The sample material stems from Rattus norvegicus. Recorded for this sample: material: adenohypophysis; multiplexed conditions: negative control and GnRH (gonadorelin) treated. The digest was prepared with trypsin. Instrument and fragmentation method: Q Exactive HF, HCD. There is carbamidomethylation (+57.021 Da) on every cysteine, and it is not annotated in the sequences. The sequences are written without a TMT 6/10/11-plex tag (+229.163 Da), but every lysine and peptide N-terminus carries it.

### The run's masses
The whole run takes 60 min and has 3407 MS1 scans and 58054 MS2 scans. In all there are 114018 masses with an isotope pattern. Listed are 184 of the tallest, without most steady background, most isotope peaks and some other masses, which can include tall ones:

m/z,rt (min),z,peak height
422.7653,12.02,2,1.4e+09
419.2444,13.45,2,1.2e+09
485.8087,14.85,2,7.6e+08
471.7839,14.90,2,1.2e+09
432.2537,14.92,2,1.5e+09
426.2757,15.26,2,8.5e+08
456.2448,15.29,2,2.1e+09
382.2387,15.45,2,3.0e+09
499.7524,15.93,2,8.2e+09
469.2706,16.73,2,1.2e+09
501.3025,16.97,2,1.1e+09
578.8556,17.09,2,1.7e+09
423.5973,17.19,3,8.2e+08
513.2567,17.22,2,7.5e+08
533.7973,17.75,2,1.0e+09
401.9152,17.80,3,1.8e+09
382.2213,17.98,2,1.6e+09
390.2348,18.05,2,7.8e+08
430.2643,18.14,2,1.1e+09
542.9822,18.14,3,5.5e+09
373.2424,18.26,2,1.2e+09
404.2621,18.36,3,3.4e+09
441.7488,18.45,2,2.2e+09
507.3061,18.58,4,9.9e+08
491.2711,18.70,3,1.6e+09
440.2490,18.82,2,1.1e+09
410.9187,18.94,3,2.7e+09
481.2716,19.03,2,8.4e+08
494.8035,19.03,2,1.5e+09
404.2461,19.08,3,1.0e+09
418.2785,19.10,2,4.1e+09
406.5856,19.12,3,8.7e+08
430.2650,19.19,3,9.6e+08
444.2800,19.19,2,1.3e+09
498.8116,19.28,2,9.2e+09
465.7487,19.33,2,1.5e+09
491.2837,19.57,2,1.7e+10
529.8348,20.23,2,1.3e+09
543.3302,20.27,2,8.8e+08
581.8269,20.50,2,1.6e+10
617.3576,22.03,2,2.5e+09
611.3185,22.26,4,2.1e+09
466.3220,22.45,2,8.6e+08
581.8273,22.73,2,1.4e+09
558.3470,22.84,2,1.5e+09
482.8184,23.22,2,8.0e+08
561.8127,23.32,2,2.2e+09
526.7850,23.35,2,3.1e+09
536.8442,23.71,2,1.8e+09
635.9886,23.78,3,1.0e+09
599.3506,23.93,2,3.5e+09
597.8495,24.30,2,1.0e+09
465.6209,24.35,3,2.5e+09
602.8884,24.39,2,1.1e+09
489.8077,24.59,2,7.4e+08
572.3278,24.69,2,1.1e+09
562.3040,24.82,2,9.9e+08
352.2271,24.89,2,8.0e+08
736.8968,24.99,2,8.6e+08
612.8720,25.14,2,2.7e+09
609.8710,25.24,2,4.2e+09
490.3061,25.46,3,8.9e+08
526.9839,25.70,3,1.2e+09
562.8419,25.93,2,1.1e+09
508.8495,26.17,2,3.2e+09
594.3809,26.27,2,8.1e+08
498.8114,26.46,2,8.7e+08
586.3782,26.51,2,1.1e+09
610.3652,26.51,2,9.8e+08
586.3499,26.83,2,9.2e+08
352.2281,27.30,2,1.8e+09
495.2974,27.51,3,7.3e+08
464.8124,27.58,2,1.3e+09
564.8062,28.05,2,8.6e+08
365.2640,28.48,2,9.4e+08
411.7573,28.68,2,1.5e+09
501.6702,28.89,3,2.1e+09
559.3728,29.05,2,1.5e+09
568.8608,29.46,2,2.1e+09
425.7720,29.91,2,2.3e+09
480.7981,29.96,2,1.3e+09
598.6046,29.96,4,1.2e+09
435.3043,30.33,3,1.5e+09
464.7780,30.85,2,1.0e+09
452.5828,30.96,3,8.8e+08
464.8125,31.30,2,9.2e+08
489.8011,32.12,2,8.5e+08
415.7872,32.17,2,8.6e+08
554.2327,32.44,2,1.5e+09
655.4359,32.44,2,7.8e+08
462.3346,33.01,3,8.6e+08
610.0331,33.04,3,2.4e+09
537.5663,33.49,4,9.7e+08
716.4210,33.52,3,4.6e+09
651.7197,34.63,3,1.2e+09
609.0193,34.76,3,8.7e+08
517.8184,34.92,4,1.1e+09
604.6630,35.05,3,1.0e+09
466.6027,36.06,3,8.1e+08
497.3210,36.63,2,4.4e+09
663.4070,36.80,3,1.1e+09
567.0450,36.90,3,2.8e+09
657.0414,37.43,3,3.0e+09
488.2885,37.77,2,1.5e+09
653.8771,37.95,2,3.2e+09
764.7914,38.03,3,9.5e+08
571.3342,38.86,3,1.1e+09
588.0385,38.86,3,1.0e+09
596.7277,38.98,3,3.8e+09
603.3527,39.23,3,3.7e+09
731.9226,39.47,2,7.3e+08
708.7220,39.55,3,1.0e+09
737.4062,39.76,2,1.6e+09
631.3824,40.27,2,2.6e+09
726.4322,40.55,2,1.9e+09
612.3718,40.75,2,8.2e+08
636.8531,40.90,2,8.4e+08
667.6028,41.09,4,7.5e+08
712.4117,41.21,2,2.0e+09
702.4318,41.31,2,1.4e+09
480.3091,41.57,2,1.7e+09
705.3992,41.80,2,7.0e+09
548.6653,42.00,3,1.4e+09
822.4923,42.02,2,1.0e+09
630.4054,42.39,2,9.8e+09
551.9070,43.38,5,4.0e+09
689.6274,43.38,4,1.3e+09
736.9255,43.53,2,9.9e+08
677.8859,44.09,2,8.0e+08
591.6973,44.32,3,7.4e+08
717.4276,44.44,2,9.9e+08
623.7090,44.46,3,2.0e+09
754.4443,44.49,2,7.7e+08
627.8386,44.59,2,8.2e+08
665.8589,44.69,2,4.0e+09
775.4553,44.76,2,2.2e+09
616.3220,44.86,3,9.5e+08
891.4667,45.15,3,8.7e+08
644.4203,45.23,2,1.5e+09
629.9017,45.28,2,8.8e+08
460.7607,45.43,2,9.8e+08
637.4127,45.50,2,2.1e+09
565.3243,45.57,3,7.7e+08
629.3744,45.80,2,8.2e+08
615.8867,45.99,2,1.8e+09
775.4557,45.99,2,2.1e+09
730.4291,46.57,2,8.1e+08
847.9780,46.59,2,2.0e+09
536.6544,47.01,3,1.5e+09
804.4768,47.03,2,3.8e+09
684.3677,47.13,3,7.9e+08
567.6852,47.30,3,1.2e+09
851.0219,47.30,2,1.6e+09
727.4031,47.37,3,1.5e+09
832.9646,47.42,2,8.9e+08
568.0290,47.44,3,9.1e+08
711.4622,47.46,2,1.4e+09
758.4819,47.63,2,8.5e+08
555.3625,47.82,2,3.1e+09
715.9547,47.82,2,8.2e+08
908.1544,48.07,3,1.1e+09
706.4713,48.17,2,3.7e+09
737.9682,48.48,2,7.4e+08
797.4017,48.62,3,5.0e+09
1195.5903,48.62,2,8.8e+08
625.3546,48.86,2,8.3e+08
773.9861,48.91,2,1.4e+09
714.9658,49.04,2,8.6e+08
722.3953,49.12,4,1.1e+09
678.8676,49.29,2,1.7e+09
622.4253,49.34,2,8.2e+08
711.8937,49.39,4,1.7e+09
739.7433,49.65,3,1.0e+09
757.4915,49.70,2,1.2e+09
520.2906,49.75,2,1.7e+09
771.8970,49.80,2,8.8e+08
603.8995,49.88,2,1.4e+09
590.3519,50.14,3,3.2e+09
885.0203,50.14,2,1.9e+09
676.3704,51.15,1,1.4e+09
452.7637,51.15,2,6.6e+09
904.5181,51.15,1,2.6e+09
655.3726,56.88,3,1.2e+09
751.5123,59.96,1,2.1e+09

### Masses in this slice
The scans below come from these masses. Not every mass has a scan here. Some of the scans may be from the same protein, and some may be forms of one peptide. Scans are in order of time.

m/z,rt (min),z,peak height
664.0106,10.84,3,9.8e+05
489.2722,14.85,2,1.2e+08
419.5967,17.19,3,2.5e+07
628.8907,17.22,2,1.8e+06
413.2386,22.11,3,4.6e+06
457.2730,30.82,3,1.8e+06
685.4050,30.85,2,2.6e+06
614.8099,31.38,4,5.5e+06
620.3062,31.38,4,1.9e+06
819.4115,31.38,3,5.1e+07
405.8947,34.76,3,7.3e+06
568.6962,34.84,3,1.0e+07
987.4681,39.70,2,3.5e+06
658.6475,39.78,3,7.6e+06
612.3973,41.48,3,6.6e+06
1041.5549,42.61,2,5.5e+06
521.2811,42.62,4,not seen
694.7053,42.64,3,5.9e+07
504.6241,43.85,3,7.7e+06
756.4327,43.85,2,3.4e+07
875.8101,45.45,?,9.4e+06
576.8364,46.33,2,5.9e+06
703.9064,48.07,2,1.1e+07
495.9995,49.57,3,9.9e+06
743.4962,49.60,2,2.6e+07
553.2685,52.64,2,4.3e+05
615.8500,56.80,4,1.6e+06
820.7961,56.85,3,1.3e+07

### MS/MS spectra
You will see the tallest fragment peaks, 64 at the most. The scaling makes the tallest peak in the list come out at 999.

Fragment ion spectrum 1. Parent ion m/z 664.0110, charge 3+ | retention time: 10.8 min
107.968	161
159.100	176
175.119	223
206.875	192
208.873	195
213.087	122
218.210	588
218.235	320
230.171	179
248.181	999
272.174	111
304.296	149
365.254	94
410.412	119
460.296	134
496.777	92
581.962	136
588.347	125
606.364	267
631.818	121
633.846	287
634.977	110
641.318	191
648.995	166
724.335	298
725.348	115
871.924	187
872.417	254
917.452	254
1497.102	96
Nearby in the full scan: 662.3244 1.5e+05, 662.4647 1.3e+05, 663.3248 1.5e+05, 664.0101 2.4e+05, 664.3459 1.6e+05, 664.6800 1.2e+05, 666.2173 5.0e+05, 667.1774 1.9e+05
Peptide call: unassigned

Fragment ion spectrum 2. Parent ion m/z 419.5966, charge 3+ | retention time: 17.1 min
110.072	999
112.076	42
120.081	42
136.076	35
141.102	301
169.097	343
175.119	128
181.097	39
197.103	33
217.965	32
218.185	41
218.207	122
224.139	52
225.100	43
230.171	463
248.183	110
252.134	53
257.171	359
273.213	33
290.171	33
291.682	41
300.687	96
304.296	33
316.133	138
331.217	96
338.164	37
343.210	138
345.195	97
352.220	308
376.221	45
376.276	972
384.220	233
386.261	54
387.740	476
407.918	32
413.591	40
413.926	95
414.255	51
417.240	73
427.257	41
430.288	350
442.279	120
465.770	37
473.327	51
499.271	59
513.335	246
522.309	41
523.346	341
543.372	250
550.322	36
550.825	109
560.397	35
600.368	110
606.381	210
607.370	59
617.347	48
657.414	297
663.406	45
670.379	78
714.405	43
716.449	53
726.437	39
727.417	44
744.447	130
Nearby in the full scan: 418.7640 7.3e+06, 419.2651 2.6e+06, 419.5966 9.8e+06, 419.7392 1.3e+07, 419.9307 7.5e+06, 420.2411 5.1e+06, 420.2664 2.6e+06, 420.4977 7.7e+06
Peptide call: TVLNSHK
P(correct): 99%
Lower-ranked matches: none close
Source protein: Stalled ribosome sensor GCN1 (Gcn1, F1LRI5)
Fragment annotation: 110.07 immonium H, 376.28 y1, 230.17 whole tag, 257.17 y2++, 430.29 b2, 657.41 b4, 543.37 b3, 513.34 y2, 744.45 b5, 600.37 y3, 331.22 b1, 300.69 y3++, 413.93 p-NH3+++, 716.45 a5, 414.26 y5++, 727.42 b5-NH3, 225.10 SH internal, 714.41 y4, 291.68 y3-H2O++, 413.59 p-H2O+++, 726.44 b5-H2O, 197.10 SH-CO internal

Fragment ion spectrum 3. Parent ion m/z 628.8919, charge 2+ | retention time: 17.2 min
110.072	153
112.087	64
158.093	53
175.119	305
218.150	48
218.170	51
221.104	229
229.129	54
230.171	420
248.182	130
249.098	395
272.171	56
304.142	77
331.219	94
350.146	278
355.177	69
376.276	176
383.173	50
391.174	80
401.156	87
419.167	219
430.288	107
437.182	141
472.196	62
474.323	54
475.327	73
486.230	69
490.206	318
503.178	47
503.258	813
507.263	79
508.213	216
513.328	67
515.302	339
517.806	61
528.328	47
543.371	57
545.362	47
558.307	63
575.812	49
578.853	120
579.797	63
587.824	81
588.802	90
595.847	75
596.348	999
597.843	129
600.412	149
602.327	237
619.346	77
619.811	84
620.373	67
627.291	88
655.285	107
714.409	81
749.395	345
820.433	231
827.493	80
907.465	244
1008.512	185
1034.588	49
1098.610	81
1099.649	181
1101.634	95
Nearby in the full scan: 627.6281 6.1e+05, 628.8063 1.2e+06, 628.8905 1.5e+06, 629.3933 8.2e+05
The same neutral mass as scan 2, in a different charge state and at about the same time. Recurring here: scan 2's b1, b2, b3, y1, y2 and y4.
Peptide call: TVLNSHK
P(correct): 90%
Lower-ranked matches: none close
Source protein: Stalled ribosome sensor GCN1 (Gcn1, F1LRI5)
Fragment annotation: 230.17 whole tag, 376.28 y1, 110.07 immonium H, 430.29 b2, 331.22 b1, 714.41 y4, 827.49 y5, 513.33 y2, 620.37 p-NH3++, 543.37 b3

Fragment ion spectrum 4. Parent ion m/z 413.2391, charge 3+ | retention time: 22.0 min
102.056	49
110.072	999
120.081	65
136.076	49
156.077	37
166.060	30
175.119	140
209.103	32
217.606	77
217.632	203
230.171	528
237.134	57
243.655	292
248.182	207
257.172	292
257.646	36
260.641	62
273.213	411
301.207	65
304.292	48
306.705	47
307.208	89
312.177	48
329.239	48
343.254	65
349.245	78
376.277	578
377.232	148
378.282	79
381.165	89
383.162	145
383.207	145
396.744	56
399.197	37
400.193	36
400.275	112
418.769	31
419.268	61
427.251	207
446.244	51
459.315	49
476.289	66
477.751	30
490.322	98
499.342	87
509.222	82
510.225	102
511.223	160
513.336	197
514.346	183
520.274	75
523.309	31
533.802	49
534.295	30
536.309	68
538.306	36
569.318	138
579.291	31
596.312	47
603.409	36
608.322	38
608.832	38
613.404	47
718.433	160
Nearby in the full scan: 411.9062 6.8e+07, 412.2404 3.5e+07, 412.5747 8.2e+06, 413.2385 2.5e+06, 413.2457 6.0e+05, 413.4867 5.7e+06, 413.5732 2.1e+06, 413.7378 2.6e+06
Peptide call: LFLDHAHR
P(correct): 99%
Lower-ranked matches: none close
Source protein: Stalled ribosome sensor GCN1 (Gcn1, F1LRI5)
Fragment annotation: 110.07 immonium H, 230.17 whole tag, 718.43 b4, 175.12 y1, 490.32 b2, 520.27 y4, 120.08 immonium F, 343.25 b1, 260.64 y4++, 312.18 y2, 603.41 b3

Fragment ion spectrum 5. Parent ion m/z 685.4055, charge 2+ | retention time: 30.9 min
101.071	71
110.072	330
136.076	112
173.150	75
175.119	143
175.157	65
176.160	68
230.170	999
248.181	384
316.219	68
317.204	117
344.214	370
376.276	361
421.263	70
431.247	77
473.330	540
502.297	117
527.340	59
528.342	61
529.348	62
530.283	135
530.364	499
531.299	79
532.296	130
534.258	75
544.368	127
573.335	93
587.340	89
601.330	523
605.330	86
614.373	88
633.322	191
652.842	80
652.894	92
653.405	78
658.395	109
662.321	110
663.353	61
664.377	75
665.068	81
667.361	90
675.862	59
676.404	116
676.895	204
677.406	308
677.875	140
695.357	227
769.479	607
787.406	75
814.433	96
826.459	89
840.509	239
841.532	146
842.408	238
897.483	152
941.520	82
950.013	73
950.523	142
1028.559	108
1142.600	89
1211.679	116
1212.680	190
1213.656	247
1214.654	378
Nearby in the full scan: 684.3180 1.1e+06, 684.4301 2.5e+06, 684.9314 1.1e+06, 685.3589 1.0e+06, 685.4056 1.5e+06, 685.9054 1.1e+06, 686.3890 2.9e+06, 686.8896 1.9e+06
Peptide call: NWAPQAPK
P(correct): 99%
Lower-ranked matches: none close
Source protein: Up-regulator of cell proliferation (Urgcp, A0A8I6AE57)
Fragment annotation: 230.17 whole tag, 769.48 y5, 473.33 y2, 601.33 b3, 344.21 b1, 376.28 y1, 840.51 y6, 676.90 p-NH3++, 897.48 b6, 544.37 y3, 502.30 a2, 676.40 p-H2O++, 573.34 a3, 101.07 immonium Q, 316.22 a1, 527.34 y3-NH3

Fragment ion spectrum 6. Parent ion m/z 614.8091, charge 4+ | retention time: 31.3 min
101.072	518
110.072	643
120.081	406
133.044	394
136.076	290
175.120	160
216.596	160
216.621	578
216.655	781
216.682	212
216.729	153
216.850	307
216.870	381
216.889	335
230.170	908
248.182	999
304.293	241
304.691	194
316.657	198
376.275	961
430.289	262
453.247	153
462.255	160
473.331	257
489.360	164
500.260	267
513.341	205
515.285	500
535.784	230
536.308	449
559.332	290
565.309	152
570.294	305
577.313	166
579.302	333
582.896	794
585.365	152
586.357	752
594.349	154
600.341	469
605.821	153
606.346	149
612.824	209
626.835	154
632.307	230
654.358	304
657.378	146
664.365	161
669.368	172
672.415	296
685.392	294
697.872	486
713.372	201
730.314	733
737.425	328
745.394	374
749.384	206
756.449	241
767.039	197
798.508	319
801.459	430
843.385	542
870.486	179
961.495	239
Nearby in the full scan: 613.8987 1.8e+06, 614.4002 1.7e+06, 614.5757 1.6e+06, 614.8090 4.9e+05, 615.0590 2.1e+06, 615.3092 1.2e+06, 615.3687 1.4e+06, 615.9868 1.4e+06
Peptide call: NLHQSNFSLSGAQIDDNNPR
P(correct): 90%
Lower-ranked matches: none close
Source protein: Dihydropyrimidinase-related protein 1 (Crmp1, Q62950)
Fragment annotation: 230.17 whole tag, 730.31 y6, 110.07 immonium H, 101.07 immonium Q, 120.08 immonium F, 579.30 b8++, 570.29 b8-H2O++, 500.26 y4, 535.78 b7++, 462.26 b6++, 175.12 y1, 626.84 b9-H2O++, 453.25 b6-H2O++

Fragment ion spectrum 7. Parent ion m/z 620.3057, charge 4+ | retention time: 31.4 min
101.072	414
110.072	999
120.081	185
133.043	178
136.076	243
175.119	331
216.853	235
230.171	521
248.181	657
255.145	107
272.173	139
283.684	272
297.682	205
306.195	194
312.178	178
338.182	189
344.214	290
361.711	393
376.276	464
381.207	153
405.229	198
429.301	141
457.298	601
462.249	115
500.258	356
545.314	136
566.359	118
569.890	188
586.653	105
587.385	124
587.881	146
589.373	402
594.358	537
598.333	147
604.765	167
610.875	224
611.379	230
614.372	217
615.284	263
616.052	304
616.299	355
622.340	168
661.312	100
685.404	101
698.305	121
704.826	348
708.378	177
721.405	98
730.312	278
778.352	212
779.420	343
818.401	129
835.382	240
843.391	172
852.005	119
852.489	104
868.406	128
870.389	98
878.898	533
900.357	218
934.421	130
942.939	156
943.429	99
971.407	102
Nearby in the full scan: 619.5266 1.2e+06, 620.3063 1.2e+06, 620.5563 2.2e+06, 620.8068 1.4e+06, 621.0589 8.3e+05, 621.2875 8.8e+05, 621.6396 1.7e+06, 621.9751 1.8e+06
Peptide call: unassigned

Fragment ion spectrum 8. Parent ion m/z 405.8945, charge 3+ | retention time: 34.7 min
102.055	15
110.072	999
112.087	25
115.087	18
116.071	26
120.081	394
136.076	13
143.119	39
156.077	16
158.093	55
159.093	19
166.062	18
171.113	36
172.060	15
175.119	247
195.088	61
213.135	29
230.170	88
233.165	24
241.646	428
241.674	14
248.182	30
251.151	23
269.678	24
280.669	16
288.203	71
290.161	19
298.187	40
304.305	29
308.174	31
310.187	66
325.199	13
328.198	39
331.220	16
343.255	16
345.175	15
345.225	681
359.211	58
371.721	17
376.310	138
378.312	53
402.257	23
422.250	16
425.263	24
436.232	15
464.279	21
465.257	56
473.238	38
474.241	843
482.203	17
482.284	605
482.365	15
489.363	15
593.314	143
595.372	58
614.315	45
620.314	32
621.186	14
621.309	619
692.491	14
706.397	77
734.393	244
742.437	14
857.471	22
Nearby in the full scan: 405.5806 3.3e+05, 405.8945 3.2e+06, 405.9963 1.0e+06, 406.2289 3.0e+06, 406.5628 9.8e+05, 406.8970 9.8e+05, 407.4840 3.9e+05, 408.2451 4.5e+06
Peptide call: EDFLHGLR
P(correct): 99%
Lower-ranked matches: none close
Source protein: Protein O-mannose kinase (Pomk, Q4V8A9)
Fragment annotation: 110.07 immonium H, 474.24 b2, 345.23 y3, 621.31 b3, 482.28 y4, 241.65 y4++, 120.08 immonium F, 175.12 y1, 734.39 b4, 593.31 a3, 230.17 whole tag, 706.40 a4, 288.20 y2, 195.09 HG internal, 359.21 b1, 595.37 y5, 465.26 y4-NH3, 158.09 y1-NH3, 298.19 y5++, 143.12 GL-CO internal, 328.20 y3-NH3, 171.11 GL internal, 308.17 LHG internal, 112.09 immonium R-NH3, 251.15 LH internal, 857.47 y7, 371.72 y6++, 331.22 a1, 102.06 immonium E, 436.23 b5++, 742.44 y6

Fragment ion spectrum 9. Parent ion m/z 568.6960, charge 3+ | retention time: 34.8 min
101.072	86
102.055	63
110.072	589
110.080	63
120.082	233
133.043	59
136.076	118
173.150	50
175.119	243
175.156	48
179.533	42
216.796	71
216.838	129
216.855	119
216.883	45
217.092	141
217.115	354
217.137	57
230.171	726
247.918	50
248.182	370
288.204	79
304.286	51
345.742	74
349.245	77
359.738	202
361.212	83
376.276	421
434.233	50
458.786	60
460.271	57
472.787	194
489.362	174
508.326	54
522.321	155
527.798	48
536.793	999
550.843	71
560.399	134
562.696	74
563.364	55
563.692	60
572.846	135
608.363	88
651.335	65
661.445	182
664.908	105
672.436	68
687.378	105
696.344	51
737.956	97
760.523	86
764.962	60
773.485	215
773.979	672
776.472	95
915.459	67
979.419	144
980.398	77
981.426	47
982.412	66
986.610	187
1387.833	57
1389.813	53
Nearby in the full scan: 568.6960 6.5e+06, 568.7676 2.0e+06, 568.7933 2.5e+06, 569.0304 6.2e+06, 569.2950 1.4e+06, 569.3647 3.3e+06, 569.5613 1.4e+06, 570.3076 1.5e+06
Peptide call: MKPEVTALK
P(correct): 99%
Lower-ranked matches: none close
Source protein: ethanolamine kinase (Etnk1, A6IMX1)
Fragment annotation: 230.17 whole tag, 376.28 y1, 359.74 b2++, 472.79 b4++, 986.61 y7, 661.45 y4, 489.36 y2, 522.32 b5++, 572.85 b6++, 560.40 y3, 664.91 b8++, 608.36 b7++, 760.52 y5, 361.21 b1, 562.70 p-H2O+++, 672.44 y8++, 102.06 immonium E

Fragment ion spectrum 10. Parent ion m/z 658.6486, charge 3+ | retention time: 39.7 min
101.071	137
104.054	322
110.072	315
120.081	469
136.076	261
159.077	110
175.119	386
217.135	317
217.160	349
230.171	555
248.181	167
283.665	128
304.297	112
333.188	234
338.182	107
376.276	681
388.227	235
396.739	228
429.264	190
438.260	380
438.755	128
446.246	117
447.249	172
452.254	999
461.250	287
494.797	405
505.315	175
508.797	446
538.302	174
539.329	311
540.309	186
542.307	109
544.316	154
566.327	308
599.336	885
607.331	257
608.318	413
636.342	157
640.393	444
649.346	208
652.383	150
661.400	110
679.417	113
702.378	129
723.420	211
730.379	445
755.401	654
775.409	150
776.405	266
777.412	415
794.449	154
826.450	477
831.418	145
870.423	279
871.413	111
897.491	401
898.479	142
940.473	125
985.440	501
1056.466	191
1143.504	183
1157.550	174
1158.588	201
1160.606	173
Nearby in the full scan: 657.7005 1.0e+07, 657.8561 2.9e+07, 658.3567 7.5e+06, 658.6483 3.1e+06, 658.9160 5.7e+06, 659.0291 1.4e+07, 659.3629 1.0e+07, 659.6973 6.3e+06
Peptide call: PSQGMTSADDFFQGTR
P(correct): 99%
Lower-ranked matches: none close
Source protein: Dihydropyrimidinase-related protein 1 (Crmp1, Q62950)
Fragment annotation: 599.34 b4, 230.17 whole tag, 985.44 y8, 120.08 immonium F, 730.38 b5, 608.32 y5, 175.12 y1, 104.05 immonium M, 461.25 y4, 870.42 y7, 333.19 y3, 1056.47 y9, 1143.50 y10, 831.42 b6, 101.07 immonium Q, 702.38 a5, 542.31 b3

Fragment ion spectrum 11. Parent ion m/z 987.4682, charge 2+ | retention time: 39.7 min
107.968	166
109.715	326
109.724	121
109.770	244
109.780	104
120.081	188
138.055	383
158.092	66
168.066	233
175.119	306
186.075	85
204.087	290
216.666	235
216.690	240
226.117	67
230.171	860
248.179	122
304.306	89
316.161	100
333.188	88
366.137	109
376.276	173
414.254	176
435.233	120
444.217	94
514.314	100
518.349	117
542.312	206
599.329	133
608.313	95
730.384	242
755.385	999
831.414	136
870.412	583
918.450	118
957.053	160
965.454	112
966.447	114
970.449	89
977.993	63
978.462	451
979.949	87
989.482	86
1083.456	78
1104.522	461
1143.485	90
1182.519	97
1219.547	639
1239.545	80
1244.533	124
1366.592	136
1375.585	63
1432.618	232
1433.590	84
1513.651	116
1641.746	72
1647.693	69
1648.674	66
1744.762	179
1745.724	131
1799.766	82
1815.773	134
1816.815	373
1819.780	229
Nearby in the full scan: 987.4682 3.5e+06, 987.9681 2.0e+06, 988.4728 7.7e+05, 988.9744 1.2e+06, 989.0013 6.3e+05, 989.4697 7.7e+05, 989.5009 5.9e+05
Same neutral mass as scan 10, at another charge and at about the same time. The peaks in common include scan 10's b4, b5, b6, y1, y3, y5, y7 and y10.
Peptide call: PSQGMTSADDFFQGTR
P(correct): 99%
Lower-ranked matches: none close
Source protein: Dihydropyrimidinase-related protein 1 (Crmp1, Q62950)
Fragment annotation: 755.39 y6, 230.17 whole tag, 1219.55 b10, 870.41 y7, 1104.52 b9, 978.46 p-H2O++, 175.12 y1, 730.38 b5, 1432.62 y13, 542.31 b3, 120.08 immonium F, 414.25 b2, 1366.59 b11, 831.41 b6, 599.33 b4, 1244.53 y11, 918.45 b7, 514.31 a3, 316.16 y3-NH3, 608.31 y5, 444.22 y4-NH3, 1143.49 y10, 333.19 y3, 989.48 b8, 1641.75 b13, 1647.69 y15, 158.09 y1-NH3, 1375.59 y12

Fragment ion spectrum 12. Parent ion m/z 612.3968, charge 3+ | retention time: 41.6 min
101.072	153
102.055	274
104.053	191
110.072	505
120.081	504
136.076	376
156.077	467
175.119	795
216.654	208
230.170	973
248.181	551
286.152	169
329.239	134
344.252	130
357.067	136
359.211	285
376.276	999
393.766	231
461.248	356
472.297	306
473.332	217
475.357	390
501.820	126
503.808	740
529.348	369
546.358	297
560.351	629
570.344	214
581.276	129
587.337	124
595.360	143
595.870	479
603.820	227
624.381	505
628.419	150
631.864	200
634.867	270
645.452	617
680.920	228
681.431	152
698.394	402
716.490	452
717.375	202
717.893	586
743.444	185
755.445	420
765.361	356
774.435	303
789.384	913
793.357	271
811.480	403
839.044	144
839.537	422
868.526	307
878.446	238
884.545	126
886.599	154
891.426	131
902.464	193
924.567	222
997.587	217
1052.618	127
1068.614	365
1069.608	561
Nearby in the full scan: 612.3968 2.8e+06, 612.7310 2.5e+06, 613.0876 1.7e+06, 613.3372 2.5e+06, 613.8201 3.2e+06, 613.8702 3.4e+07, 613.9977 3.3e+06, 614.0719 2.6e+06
Peptide call: KGAAYGLAGLVK
P(correct): 99%
Lower-ranked matches: none close
Source protein: Stalled ribosome sensor GCN1 (Gcn1, F1LRI5)
Fragment annotation: 376.28 y1, 230.17 whole tag, 503.81 b6++, 560.35 b7++, 645.45 y4, 624.38 b9++, 595.87 b8++, 716.49 y5, 136.08 immonium Y, 393.77 b4++, 680.92 b10++, 886.60 y7, 628.42 y4-NH3

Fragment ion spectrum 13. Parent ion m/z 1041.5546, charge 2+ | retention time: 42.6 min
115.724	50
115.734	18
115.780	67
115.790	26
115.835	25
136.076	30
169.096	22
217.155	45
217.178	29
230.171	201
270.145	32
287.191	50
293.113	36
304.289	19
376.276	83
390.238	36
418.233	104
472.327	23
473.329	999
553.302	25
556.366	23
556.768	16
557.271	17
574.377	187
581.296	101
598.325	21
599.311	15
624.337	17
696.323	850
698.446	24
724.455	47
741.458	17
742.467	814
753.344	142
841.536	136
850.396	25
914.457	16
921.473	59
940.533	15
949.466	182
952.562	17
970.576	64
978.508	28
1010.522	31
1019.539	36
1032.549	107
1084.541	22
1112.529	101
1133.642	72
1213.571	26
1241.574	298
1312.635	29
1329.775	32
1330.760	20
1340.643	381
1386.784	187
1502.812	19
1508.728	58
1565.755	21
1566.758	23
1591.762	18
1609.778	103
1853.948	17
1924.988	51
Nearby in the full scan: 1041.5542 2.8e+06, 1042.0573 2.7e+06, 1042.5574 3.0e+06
Peptide call: GMYDGPVYEVPATPK
P(correct): 99%
Lower-ranked matches: none close
Source protein: Dihydropyrimidinase-related protein 1 (Crmp1, Q62950)
Fragment annotation: 473.33 y2, 696.32 b4, 742.47 y5, 1340.64 b10, 1241.57 b9, 230.17 whole tag, 1386.78 y11, 574.38 y3, 949.47 b7, 753.34 b5, 841.54 y6, 1032.55 p-H2O++, 418.23 b2, 1609.78 b13, 581.30 b3, 1112.53 b8, 376.28 y1, 1133.64 y8, 970.58 y7, 921.47 a7, 1508.73 b12, 287.19 b1, 724.46 y5-H2O, 390.24 a2, 293.11 YE internal, 270.15 PAT internal, 136.08 immonium Y, 1213.57 a9, 850.40 b6, 553.30 a3, 556.37 y3-H2O, 169.10 PA internal, 1084.54 a8, 1591.76 b13-H2O, 952.56 y7-H2O

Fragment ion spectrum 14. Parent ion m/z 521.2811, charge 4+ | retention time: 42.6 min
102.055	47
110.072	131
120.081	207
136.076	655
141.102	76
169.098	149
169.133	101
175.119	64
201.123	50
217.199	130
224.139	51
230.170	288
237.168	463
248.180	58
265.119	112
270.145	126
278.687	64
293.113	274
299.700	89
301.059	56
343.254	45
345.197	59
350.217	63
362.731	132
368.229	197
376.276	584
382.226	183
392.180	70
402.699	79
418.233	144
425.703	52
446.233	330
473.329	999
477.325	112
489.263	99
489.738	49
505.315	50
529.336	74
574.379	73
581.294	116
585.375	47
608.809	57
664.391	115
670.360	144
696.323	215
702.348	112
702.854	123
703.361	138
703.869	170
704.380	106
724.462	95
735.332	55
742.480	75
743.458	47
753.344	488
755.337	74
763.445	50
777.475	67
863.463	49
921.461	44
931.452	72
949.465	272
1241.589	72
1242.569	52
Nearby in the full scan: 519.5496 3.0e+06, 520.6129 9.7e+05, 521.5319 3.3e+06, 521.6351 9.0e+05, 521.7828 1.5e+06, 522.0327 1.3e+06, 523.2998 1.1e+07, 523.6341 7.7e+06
The same neutral mass as scan 13, at another charge and at about the same time. Recurring here: that scan's b2, b3, b4, b5, b7, y1, y2 and y3.
Peptide call: GMYDGPVYEVPATPK
P(correct): 99%
Lower-ranked matches: none close
Source protein: Dihydropyrimidinase-related protein 1 (Crmp1, Q62950)
Fragment annotation: 473.33 y2, 136.08 immonium Y, 376.28 y1, 753.34 b5, 237.17 y2++, 230.17 whole tag, 293.11 YE internal, 949.47 b7, 696.32 b4, 169.10 PA internal, 418.23 b2, 362.73 y5-H2O++, 270.15 PAT internal, 581.29 b3, 265.12 YE-CO internal, 724.46 y5-H2O, 141.10 PA-CO internal, 574.38 y3, 931.45 b7-H2O, 392.18 VYE internal, 278.69 y3-H2O++, 735.33 b5-H2O, 102.06 immonium E

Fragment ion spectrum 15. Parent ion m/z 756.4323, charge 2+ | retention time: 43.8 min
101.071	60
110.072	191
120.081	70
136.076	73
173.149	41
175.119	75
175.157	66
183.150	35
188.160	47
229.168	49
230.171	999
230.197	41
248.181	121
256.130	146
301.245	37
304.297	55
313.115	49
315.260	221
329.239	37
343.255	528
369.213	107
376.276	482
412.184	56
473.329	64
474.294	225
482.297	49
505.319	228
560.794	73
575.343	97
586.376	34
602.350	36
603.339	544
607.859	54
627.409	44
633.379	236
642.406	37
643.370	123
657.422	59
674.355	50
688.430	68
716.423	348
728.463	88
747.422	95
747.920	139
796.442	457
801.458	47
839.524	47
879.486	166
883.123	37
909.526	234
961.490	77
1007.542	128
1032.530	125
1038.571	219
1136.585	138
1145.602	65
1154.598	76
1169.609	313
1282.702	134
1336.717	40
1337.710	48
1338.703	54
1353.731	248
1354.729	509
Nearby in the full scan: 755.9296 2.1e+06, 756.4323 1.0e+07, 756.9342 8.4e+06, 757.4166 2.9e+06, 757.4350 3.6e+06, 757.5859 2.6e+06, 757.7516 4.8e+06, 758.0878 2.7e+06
Peptide call: LMEIYQEK
P(correct): 99%
Lower-ranked matches: none close
Source protein: Stalled ribosome sensor GCN1 (Gcn1, F1LRI5)
Fragment annotation: 230.17 whole tag, 603.34 b3, 343.26 b1, 376.28 y1, 796.44 y4, 716.42 b4, 1169.61 y7, 633.38 y3, 909.53 y5, 505.32 y2, 474.29 b2, 315.26 a1, 1038.57 y6, 879.49 b5, 747.92 p-NH3++, 1136.59 b7, 1007.54 b6, 575.34 a3, 747.42 p-H2O++, 136.08 immonium Y, 688.43 a4, 101.07 immonium Q

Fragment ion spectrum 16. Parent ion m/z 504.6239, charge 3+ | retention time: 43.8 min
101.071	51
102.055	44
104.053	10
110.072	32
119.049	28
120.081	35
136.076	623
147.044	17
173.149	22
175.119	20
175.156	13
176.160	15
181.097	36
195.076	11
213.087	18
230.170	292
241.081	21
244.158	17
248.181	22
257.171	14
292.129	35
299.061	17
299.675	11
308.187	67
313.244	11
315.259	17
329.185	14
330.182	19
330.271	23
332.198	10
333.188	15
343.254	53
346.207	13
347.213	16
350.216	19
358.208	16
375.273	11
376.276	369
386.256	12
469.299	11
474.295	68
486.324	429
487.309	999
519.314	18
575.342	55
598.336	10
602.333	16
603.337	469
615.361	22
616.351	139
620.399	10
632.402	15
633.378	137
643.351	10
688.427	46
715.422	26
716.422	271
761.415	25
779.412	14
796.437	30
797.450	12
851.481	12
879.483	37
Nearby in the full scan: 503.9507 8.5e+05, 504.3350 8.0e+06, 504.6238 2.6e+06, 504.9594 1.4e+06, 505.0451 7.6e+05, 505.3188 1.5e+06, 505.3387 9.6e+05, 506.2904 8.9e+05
Same neutral mass as scan 15, in a different charge state and at about the same time. Shared peaks include scan 15's b1, b2, b3, b4, b5, y1, y3 and y4.
Peptide call: LMEIYQEK
P(correct): 99%
Lower-ranked matches: none close
Source protein: Stalled ribosome sensor GCN1 (Gcn1, F1LRI5)
Fragment annotation: 487.31 y2-H2O, 136.08 immonium Y, 603.34 b3, 376.28 y1, 230.17 whole tag, 716.42 b4, 616.35 y3-NH3, 633.38 y3, 474.30 b2, 308.19 y3-H2O++, 575.34 a3, 343.25 b1, 101.07 immonium Q, 688.43 a4, 102.06 immonium E, 879.48 b5, 292.13 YQ internal, 796.44 y4, 615.36 y3-H2O, 244.16 y2-H2O++, 315.26 a1, 779.41 y4-NH3, 104.05 immonium M

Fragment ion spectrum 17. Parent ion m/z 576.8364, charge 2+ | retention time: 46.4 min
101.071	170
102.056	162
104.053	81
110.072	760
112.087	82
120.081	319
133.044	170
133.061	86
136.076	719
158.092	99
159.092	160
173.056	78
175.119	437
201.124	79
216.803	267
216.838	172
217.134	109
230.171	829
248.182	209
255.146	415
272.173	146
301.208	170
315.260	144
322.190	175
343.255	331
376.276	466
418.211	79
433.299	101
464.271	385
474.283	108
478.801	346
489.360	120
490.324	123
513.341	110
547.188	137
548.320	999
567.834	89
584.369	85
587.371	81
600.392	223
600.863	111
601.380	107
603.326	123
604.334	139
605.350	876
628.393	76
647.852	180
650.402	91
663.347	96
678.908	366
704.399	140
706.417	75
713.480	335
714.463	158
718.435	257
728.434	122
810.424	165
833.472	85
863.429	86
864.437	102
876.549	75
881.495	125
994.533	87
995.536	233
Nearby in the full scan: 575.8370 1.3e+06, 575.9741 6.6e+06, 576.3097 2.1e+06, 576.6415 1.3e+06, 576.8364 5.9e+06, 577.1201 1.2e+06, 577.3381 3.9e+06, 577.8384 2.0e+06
Peptide call: IFN(+0.98)LYPR
P(correct): 99%
Lower-ranked matches: none close
Source protein: Dihydropyrimidinase-related protein 1 (Crmp1, Q62950) (or a close relative)
Fragment annotation: 548.32 y4, 605.35 b3, 230.17 whole tag, 136.08 immonium Y, 175.12 y1, 255.15 y2-NH3, 343.26 b1, 120.08 immonium F, 718.44 b4, 810.42 y6, 272.17 y2, 315.26 a1, 881.50 b5, 490.32 b2, 158.09 y1-NH3, 663.35 y5, 567.83 p-H2O++, 112.09 immonium R-NH3, 418.21 y3-NH3

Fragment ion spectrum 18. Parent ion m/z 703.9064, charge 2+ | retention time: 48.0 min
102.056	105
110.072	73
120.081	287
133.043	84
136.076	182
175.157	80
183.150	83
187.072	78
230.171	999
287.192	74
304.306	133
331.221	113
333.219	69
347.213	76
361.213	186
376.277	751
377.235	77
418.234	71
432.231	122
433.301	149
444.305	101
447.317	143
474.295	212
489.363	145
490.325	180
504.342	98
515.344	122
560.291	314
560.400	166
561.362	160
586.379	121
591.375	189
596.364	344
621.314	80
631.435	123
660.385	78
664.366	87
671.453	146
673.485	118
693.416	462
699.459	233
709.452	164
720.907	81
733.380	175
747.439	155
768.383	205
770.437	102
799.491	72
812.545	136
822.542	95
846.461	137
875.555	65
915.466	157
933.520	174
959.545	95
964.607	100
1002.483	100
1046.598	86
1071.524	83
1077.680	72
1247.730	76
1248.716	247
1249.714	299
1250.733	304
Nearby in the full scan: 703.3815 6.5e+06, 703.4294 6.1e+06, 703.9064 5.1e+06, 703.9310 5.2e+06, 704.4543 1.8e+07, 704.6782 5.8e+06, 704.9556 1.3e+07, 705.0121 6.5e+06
Peptide call: MIWWANK
P(correct): 99%
Lower-ranked matches: none close
Source protein: Stalled ribosome sensor GCN1 (Gcn1, F1LRI5)
Fragment annotation: 230.17 whole tag, 376.28 y1, 474.30 b2, 361.21 b1, 490.33 y2, 933.52 y5, 561.36 y3, 747.44 y4, 846.46 b4, 1046.60 y6, 660.39 b3, 333.22 a1
Likely also present: TIAALIYGK/2 at m/z 704.45, with 433.30 y2, 444.31 b2, 515.34 b3, 586.38 b4, 596.36 y3, 709.45 y4, 812.55 b6, 964.61 y7

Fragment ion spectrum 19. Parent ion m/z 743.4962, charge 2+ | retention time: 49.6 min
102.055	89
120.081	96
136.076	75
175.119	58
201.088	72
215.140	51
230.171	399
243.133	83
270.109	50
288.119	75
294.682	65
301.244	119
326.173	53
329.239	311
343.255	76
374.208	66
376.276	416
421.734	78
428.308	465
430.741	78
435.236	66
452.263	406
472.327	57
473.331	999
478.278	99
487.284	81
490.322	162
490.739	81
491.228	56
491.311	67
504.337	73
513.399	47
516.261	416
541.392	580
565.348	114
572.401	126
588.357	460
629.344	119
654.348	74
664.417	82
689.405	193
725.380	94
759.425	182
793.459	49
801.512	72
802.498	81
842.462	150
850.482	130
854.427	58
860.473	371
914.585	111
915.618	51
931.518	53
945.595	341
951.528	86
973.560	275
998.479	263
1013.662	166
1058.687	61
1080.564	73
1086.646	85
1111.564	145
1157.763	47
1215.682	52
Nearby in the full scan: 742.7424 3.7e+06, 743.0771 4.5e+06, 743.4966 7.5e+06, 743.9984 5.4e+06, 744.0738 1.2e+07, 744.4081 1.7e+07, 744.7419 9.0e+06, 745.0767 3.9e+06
Peptide call: VVLPYLVPK
P(correct): 99%
Lower-ranked matches: none close
Source protein: Stalled ribosome sensor GCN1 (Gcn1, F1LRI5)
Fragment annotation: 473.33 y2, 541.39 b3, 428.31 b2, 376.28 y1, 230.17 whole tag, 945.60 y6, 329.24 b1, 1013.66 b7, 572.40 y3, 301.24 a1, 914.59 b6, 136.08 immonium Y, 801.51 b5, 374.21 LPY internal, 1058.69 y7, 513.40 a3, 1157.76 y8
Likely also present: IFPGDTILETGEVIPPM(+15.99)R/3 at m/z 744.07, with 175.12 y1, 490.32 b2, 516.26 y4, 629.34 y5, 759.43 b5, 860.47 b6, 973.56 b7, 1086.65 b8, 1215.68 b9

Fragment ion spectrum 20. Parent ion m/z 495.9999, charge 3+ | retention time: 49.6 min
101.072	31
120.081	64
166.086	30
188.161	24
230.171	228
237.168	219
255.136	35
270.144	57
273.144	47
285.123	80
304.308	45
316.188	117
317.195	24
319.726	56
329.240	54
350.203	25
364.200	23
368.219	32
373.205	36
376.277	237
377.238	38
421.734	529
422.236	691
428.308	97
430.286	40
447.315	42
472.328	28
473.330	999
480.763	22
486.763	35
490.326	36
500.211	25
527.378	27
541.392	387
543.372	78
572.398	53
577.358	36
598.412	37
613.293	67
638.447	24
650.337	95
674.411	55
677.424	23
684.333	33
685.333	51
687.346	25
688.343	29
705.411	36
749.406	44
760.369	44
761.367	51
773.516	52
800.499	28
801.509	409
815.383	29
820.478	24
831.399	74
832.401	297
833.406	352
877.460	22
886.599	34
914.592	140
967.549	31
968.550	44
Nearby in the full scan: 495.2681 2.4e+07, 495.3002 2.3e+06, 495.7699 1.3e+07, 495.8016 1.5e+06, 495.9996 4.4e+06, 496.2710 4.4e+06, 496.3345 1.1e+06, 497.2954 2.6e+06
The same neutral mass as scan 19, in a different charge state and at about the same time. Shared peaks include scan 19's b1, b2, b3, b5, b6, y1, y2 and y3.
Peptide call: VVLPYLVPK
P(correct): 99%
Lower-ranked matches: none close
Source protein: Stalled ribosome sensor GCN1 (Gcn1, F1LRI5)
Fragment annotation: 473.33 y2, 801.51 b5, 541.39 b3, 376.28 y1, 230.17 whole tag, 237.17 y2++, 914.59 b6, 428.31 b2, 329.24 b1, 572.40 y3, 773.52 a5, 490.33 p-NH3+++, 886.60 a6, 638.45 b4

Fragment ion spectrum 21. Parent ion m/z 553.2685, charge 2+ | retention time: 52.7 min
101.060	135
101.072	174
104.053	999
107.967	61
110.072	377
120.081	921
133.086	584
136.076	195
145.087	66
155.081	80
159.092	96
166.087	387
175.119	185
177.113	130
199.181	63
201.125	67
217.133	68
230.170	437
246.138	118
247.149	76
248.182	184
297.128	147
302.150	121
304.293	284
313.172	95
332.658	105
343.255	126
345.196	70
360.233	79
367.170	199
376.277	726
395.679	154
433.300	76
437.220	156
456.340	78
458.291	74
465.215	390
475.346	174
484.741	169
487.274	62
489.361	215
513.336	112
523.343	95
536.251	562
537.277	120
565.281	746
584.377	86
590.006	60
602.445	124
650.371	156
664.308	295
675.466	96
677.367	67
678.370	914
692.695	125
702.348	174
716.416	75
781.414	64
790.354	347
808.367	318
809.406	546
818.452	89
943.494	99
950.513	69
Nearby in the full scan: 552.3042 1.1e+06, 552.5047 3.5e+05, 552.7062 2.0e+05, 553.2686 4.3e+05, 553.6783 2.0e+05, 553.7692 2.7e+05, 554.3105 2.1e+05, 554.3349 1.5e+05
Peptide call: DGYIMMF
P(correct): 95%
Lower-ranked matches: none close
Source protein: Stalled ribosome sensor GCN1 (Gcn1, F1LRI5)
Fragment annotation: 104.05 immonium M, 120.08 immonium F, 678.37 b4, 565.28 b3, 809.41 b5, 230.17 whole tag, 465.22 GYIM internal, 166.09 y1, 136.08 immonium Y, 650.37 a4, 297.13 y2, 537.28 a3, 345.20 b1, 781.41 a5

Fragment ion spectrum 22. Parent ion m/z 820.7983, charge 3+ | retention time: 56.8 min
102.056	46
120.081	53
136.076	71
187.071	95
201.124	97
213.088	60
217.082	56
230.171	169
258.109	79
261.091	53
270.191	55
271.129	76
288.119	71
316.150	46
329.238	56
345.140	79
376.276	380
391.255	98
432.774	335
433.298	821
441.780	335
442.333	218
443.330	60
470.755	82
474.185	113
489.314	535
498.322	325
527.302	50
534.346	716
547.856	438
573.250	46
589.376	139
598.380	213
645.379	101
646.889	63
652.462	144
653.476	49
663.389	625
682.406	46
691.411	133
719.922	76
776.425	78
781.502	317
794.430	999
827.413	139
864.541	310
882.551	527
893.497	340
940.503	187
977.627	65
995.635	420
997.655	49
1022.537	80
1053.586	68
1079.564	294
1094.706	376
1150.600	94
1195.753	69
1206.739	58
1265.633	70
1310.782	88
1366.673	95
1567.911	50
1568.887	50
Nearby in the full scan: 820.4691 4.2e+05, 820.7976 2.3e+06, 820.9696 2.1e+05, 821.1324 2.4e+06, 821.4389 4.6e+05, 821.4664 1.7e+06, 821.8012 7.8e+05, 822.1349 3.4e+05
Peptide call: VLPLETLVTDAGEVMETGK
P(correct): 99%
Lower-ranked matches: none close
Source protein: Stalled ribosome sensor GCN1 (Gcn1, F1LRI5)
Fragment annotation: 794.43 y5, 433.30 y2, 534.35 y3, 663.39 y4, 882.55 b6, 995.64 b7, 376.28 y1, 1094.71 b8, 893.50 y6, 781.50 b5, 864.54 b6-H2O, 1079.56 y8, 230.17 whole tag, 652.46 b4, 645.38 y4-H2O, 201.12 VT internal, 187.07 DA internal, 1366.67 y11, 1150.60 y9, 1310.78 b10, 1022.54 y7, 258.11 AGE internal, 345.14 TDAG internal, 776.43 y5-H2O, 288.12 TDA internal, 1265.63 y10, 1195.75 b9, 977.63 b7-H2O, 329.24 b1, 217.08 TD internal, 261.09 ME internal, 102.06 immonium E, 316.15 VTD internal

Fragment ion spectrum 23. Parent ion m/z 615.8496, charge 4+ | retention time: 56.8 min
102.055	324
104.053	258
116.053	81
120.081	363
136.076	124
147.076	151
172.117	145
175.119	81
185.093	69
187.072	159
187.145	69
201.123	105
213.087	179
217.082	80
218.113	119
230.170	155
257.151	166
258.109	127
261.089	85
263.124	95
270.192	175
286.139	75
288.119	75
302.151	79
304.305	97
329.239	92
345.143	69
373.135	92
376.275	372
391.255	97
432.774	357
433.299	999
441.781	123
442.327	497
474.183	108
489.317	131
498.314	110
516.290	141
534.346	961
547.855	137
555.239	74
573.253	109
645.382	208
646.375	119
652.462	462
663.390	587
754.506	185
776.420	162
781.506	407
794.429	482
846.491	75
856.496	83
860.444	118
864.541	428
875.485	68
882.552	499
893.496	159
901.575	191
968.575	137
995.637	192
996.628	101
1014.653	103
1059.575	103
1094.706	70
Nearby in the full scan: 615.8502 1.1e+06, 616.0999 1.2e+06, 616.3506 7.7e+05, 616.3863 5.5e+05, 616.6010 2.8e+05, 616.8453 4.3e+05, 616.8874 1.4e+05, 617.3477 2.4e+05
Same neutral mass as scan 22, in a different charge state and at about the same time. Shared peaks include that scan's b7, b8, y1, y2, y3, y4, y5 and y6.
Peptide call: VLPLETLVTDAGEVMETGK
P(correct): 99%
Lower-ranked matches: none close
Source protein: Stalled ribosome sensor GCN1 (Gcn1, F1LRI5)
Fragment annotation: 433.30 y2, 534.35 y3, 663.39 y4, 882.55 b6, 442.33 b2, 794.43 y5, 652.46 b4, 864.54 b6-H2O, 781.51 b5, 376.28 y1, 102.06 immonium E, 104.05 immonium M, 645.38 y4-H2O, 995.64 b7, 776.42 y5-H2O, 893.50 y6, 187.07 DA internal, 230.17 whole tag, 258.11 AGE internal, 201.12 VT internal, 373.14 DAGE internal, 329.24 b1, 261.09 ME internal, 217.08 TD internal, 288.12 TDA internal, 286.14 GEV internal, 1094.71 b8, 345.14 TDAG internal, 875.49 y6-H2O

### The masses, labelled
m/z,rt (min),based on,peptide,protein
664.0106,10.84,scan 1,unknown,-
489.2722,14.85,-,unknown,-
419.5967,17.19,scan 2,TVLNSHK,Gcn1
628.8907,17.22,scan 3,TVLNSHK,Gcn1
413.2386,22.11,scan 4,LFLDHAHR,Gcn1
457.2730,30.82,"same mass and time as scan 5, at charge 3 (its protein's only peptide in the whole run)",NWAPQAPK,Urgcp (rests on one peptide)
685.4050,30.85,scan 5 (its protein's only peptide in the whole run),NWAPQAPK,Urgcp (rests on one peptide)
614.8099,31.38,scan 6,NLHQSNFSLSGAQIDDNNPR,Crmp1
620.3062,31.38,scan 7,unknown,-
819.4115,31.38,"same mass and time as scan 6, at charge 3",NLHQSNFSLSGAQIDDNNPR,Crmp1
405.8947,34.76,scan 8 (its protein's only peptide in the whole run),EDFLHGLR,Pomk (rests on one peptide)
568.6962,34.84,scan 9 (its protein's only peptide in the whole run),MKPEVTALK,Etnk1 (rests on one peptide)
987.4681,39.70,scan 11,PSQGMTSADDFFQGTR,Crmp1
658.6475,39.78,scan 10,PSQGMTSADDFFQGTR,Crmp1
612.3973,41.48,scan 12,KGAAYGLAGLVK,Gcn1
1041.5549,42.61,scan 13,GMYDGPVYEVPATPK,Crmp1
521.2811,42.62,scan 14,GMYDGPVYEVPATPK,Crmp1
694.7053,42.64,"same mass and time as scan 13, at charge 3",GMYDGPVYEVPATPK,Crmp1
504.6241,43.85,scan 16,LMEIYQEK,Gcn1
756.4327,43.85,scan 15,LMEIYQEK,Gcn1
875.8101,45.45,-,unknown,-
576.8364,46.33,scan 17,IFN(+0.98)LYPR,Crmp1 (or a close relative)
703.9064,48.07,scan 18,MIWWANK,Gcn1
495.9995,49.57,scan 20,VVLPYLVPK,Gcn1
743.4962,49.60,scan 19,VVLPYLVPK,Gcn1
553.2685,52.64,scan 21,DGYIMMF,Gcn1
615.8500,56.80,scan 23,VLPLETLVTDAGEVMETGK,Gcn1
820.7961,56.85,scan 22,VLPLETLVTDAGEVMETGK,Gcn1

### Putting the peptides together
- Scans 2, 3, 4, 12, 15, 16, 18, 19, 20, 21, 22 and 23: 8 peptides of Stalled ribosome sensor GCN1 (Gcn1, F1LRI5). These scans cover residues 549-556, 610-635, 1201-1208, 1395-1406, 1754-1760, 2075-2083 and 2573-2579 of its 2671 residues.
- Scans 6, 10, 11, 13, 14 and 17: 4 peptides of Dihydropyrimidinase-related protein 1 (Crmp1, Q62950). These scans cover residues 79-94, 391-397, 497-511 and 533-552 of its 572 residues. 1 of the peptides could also come from a close relative.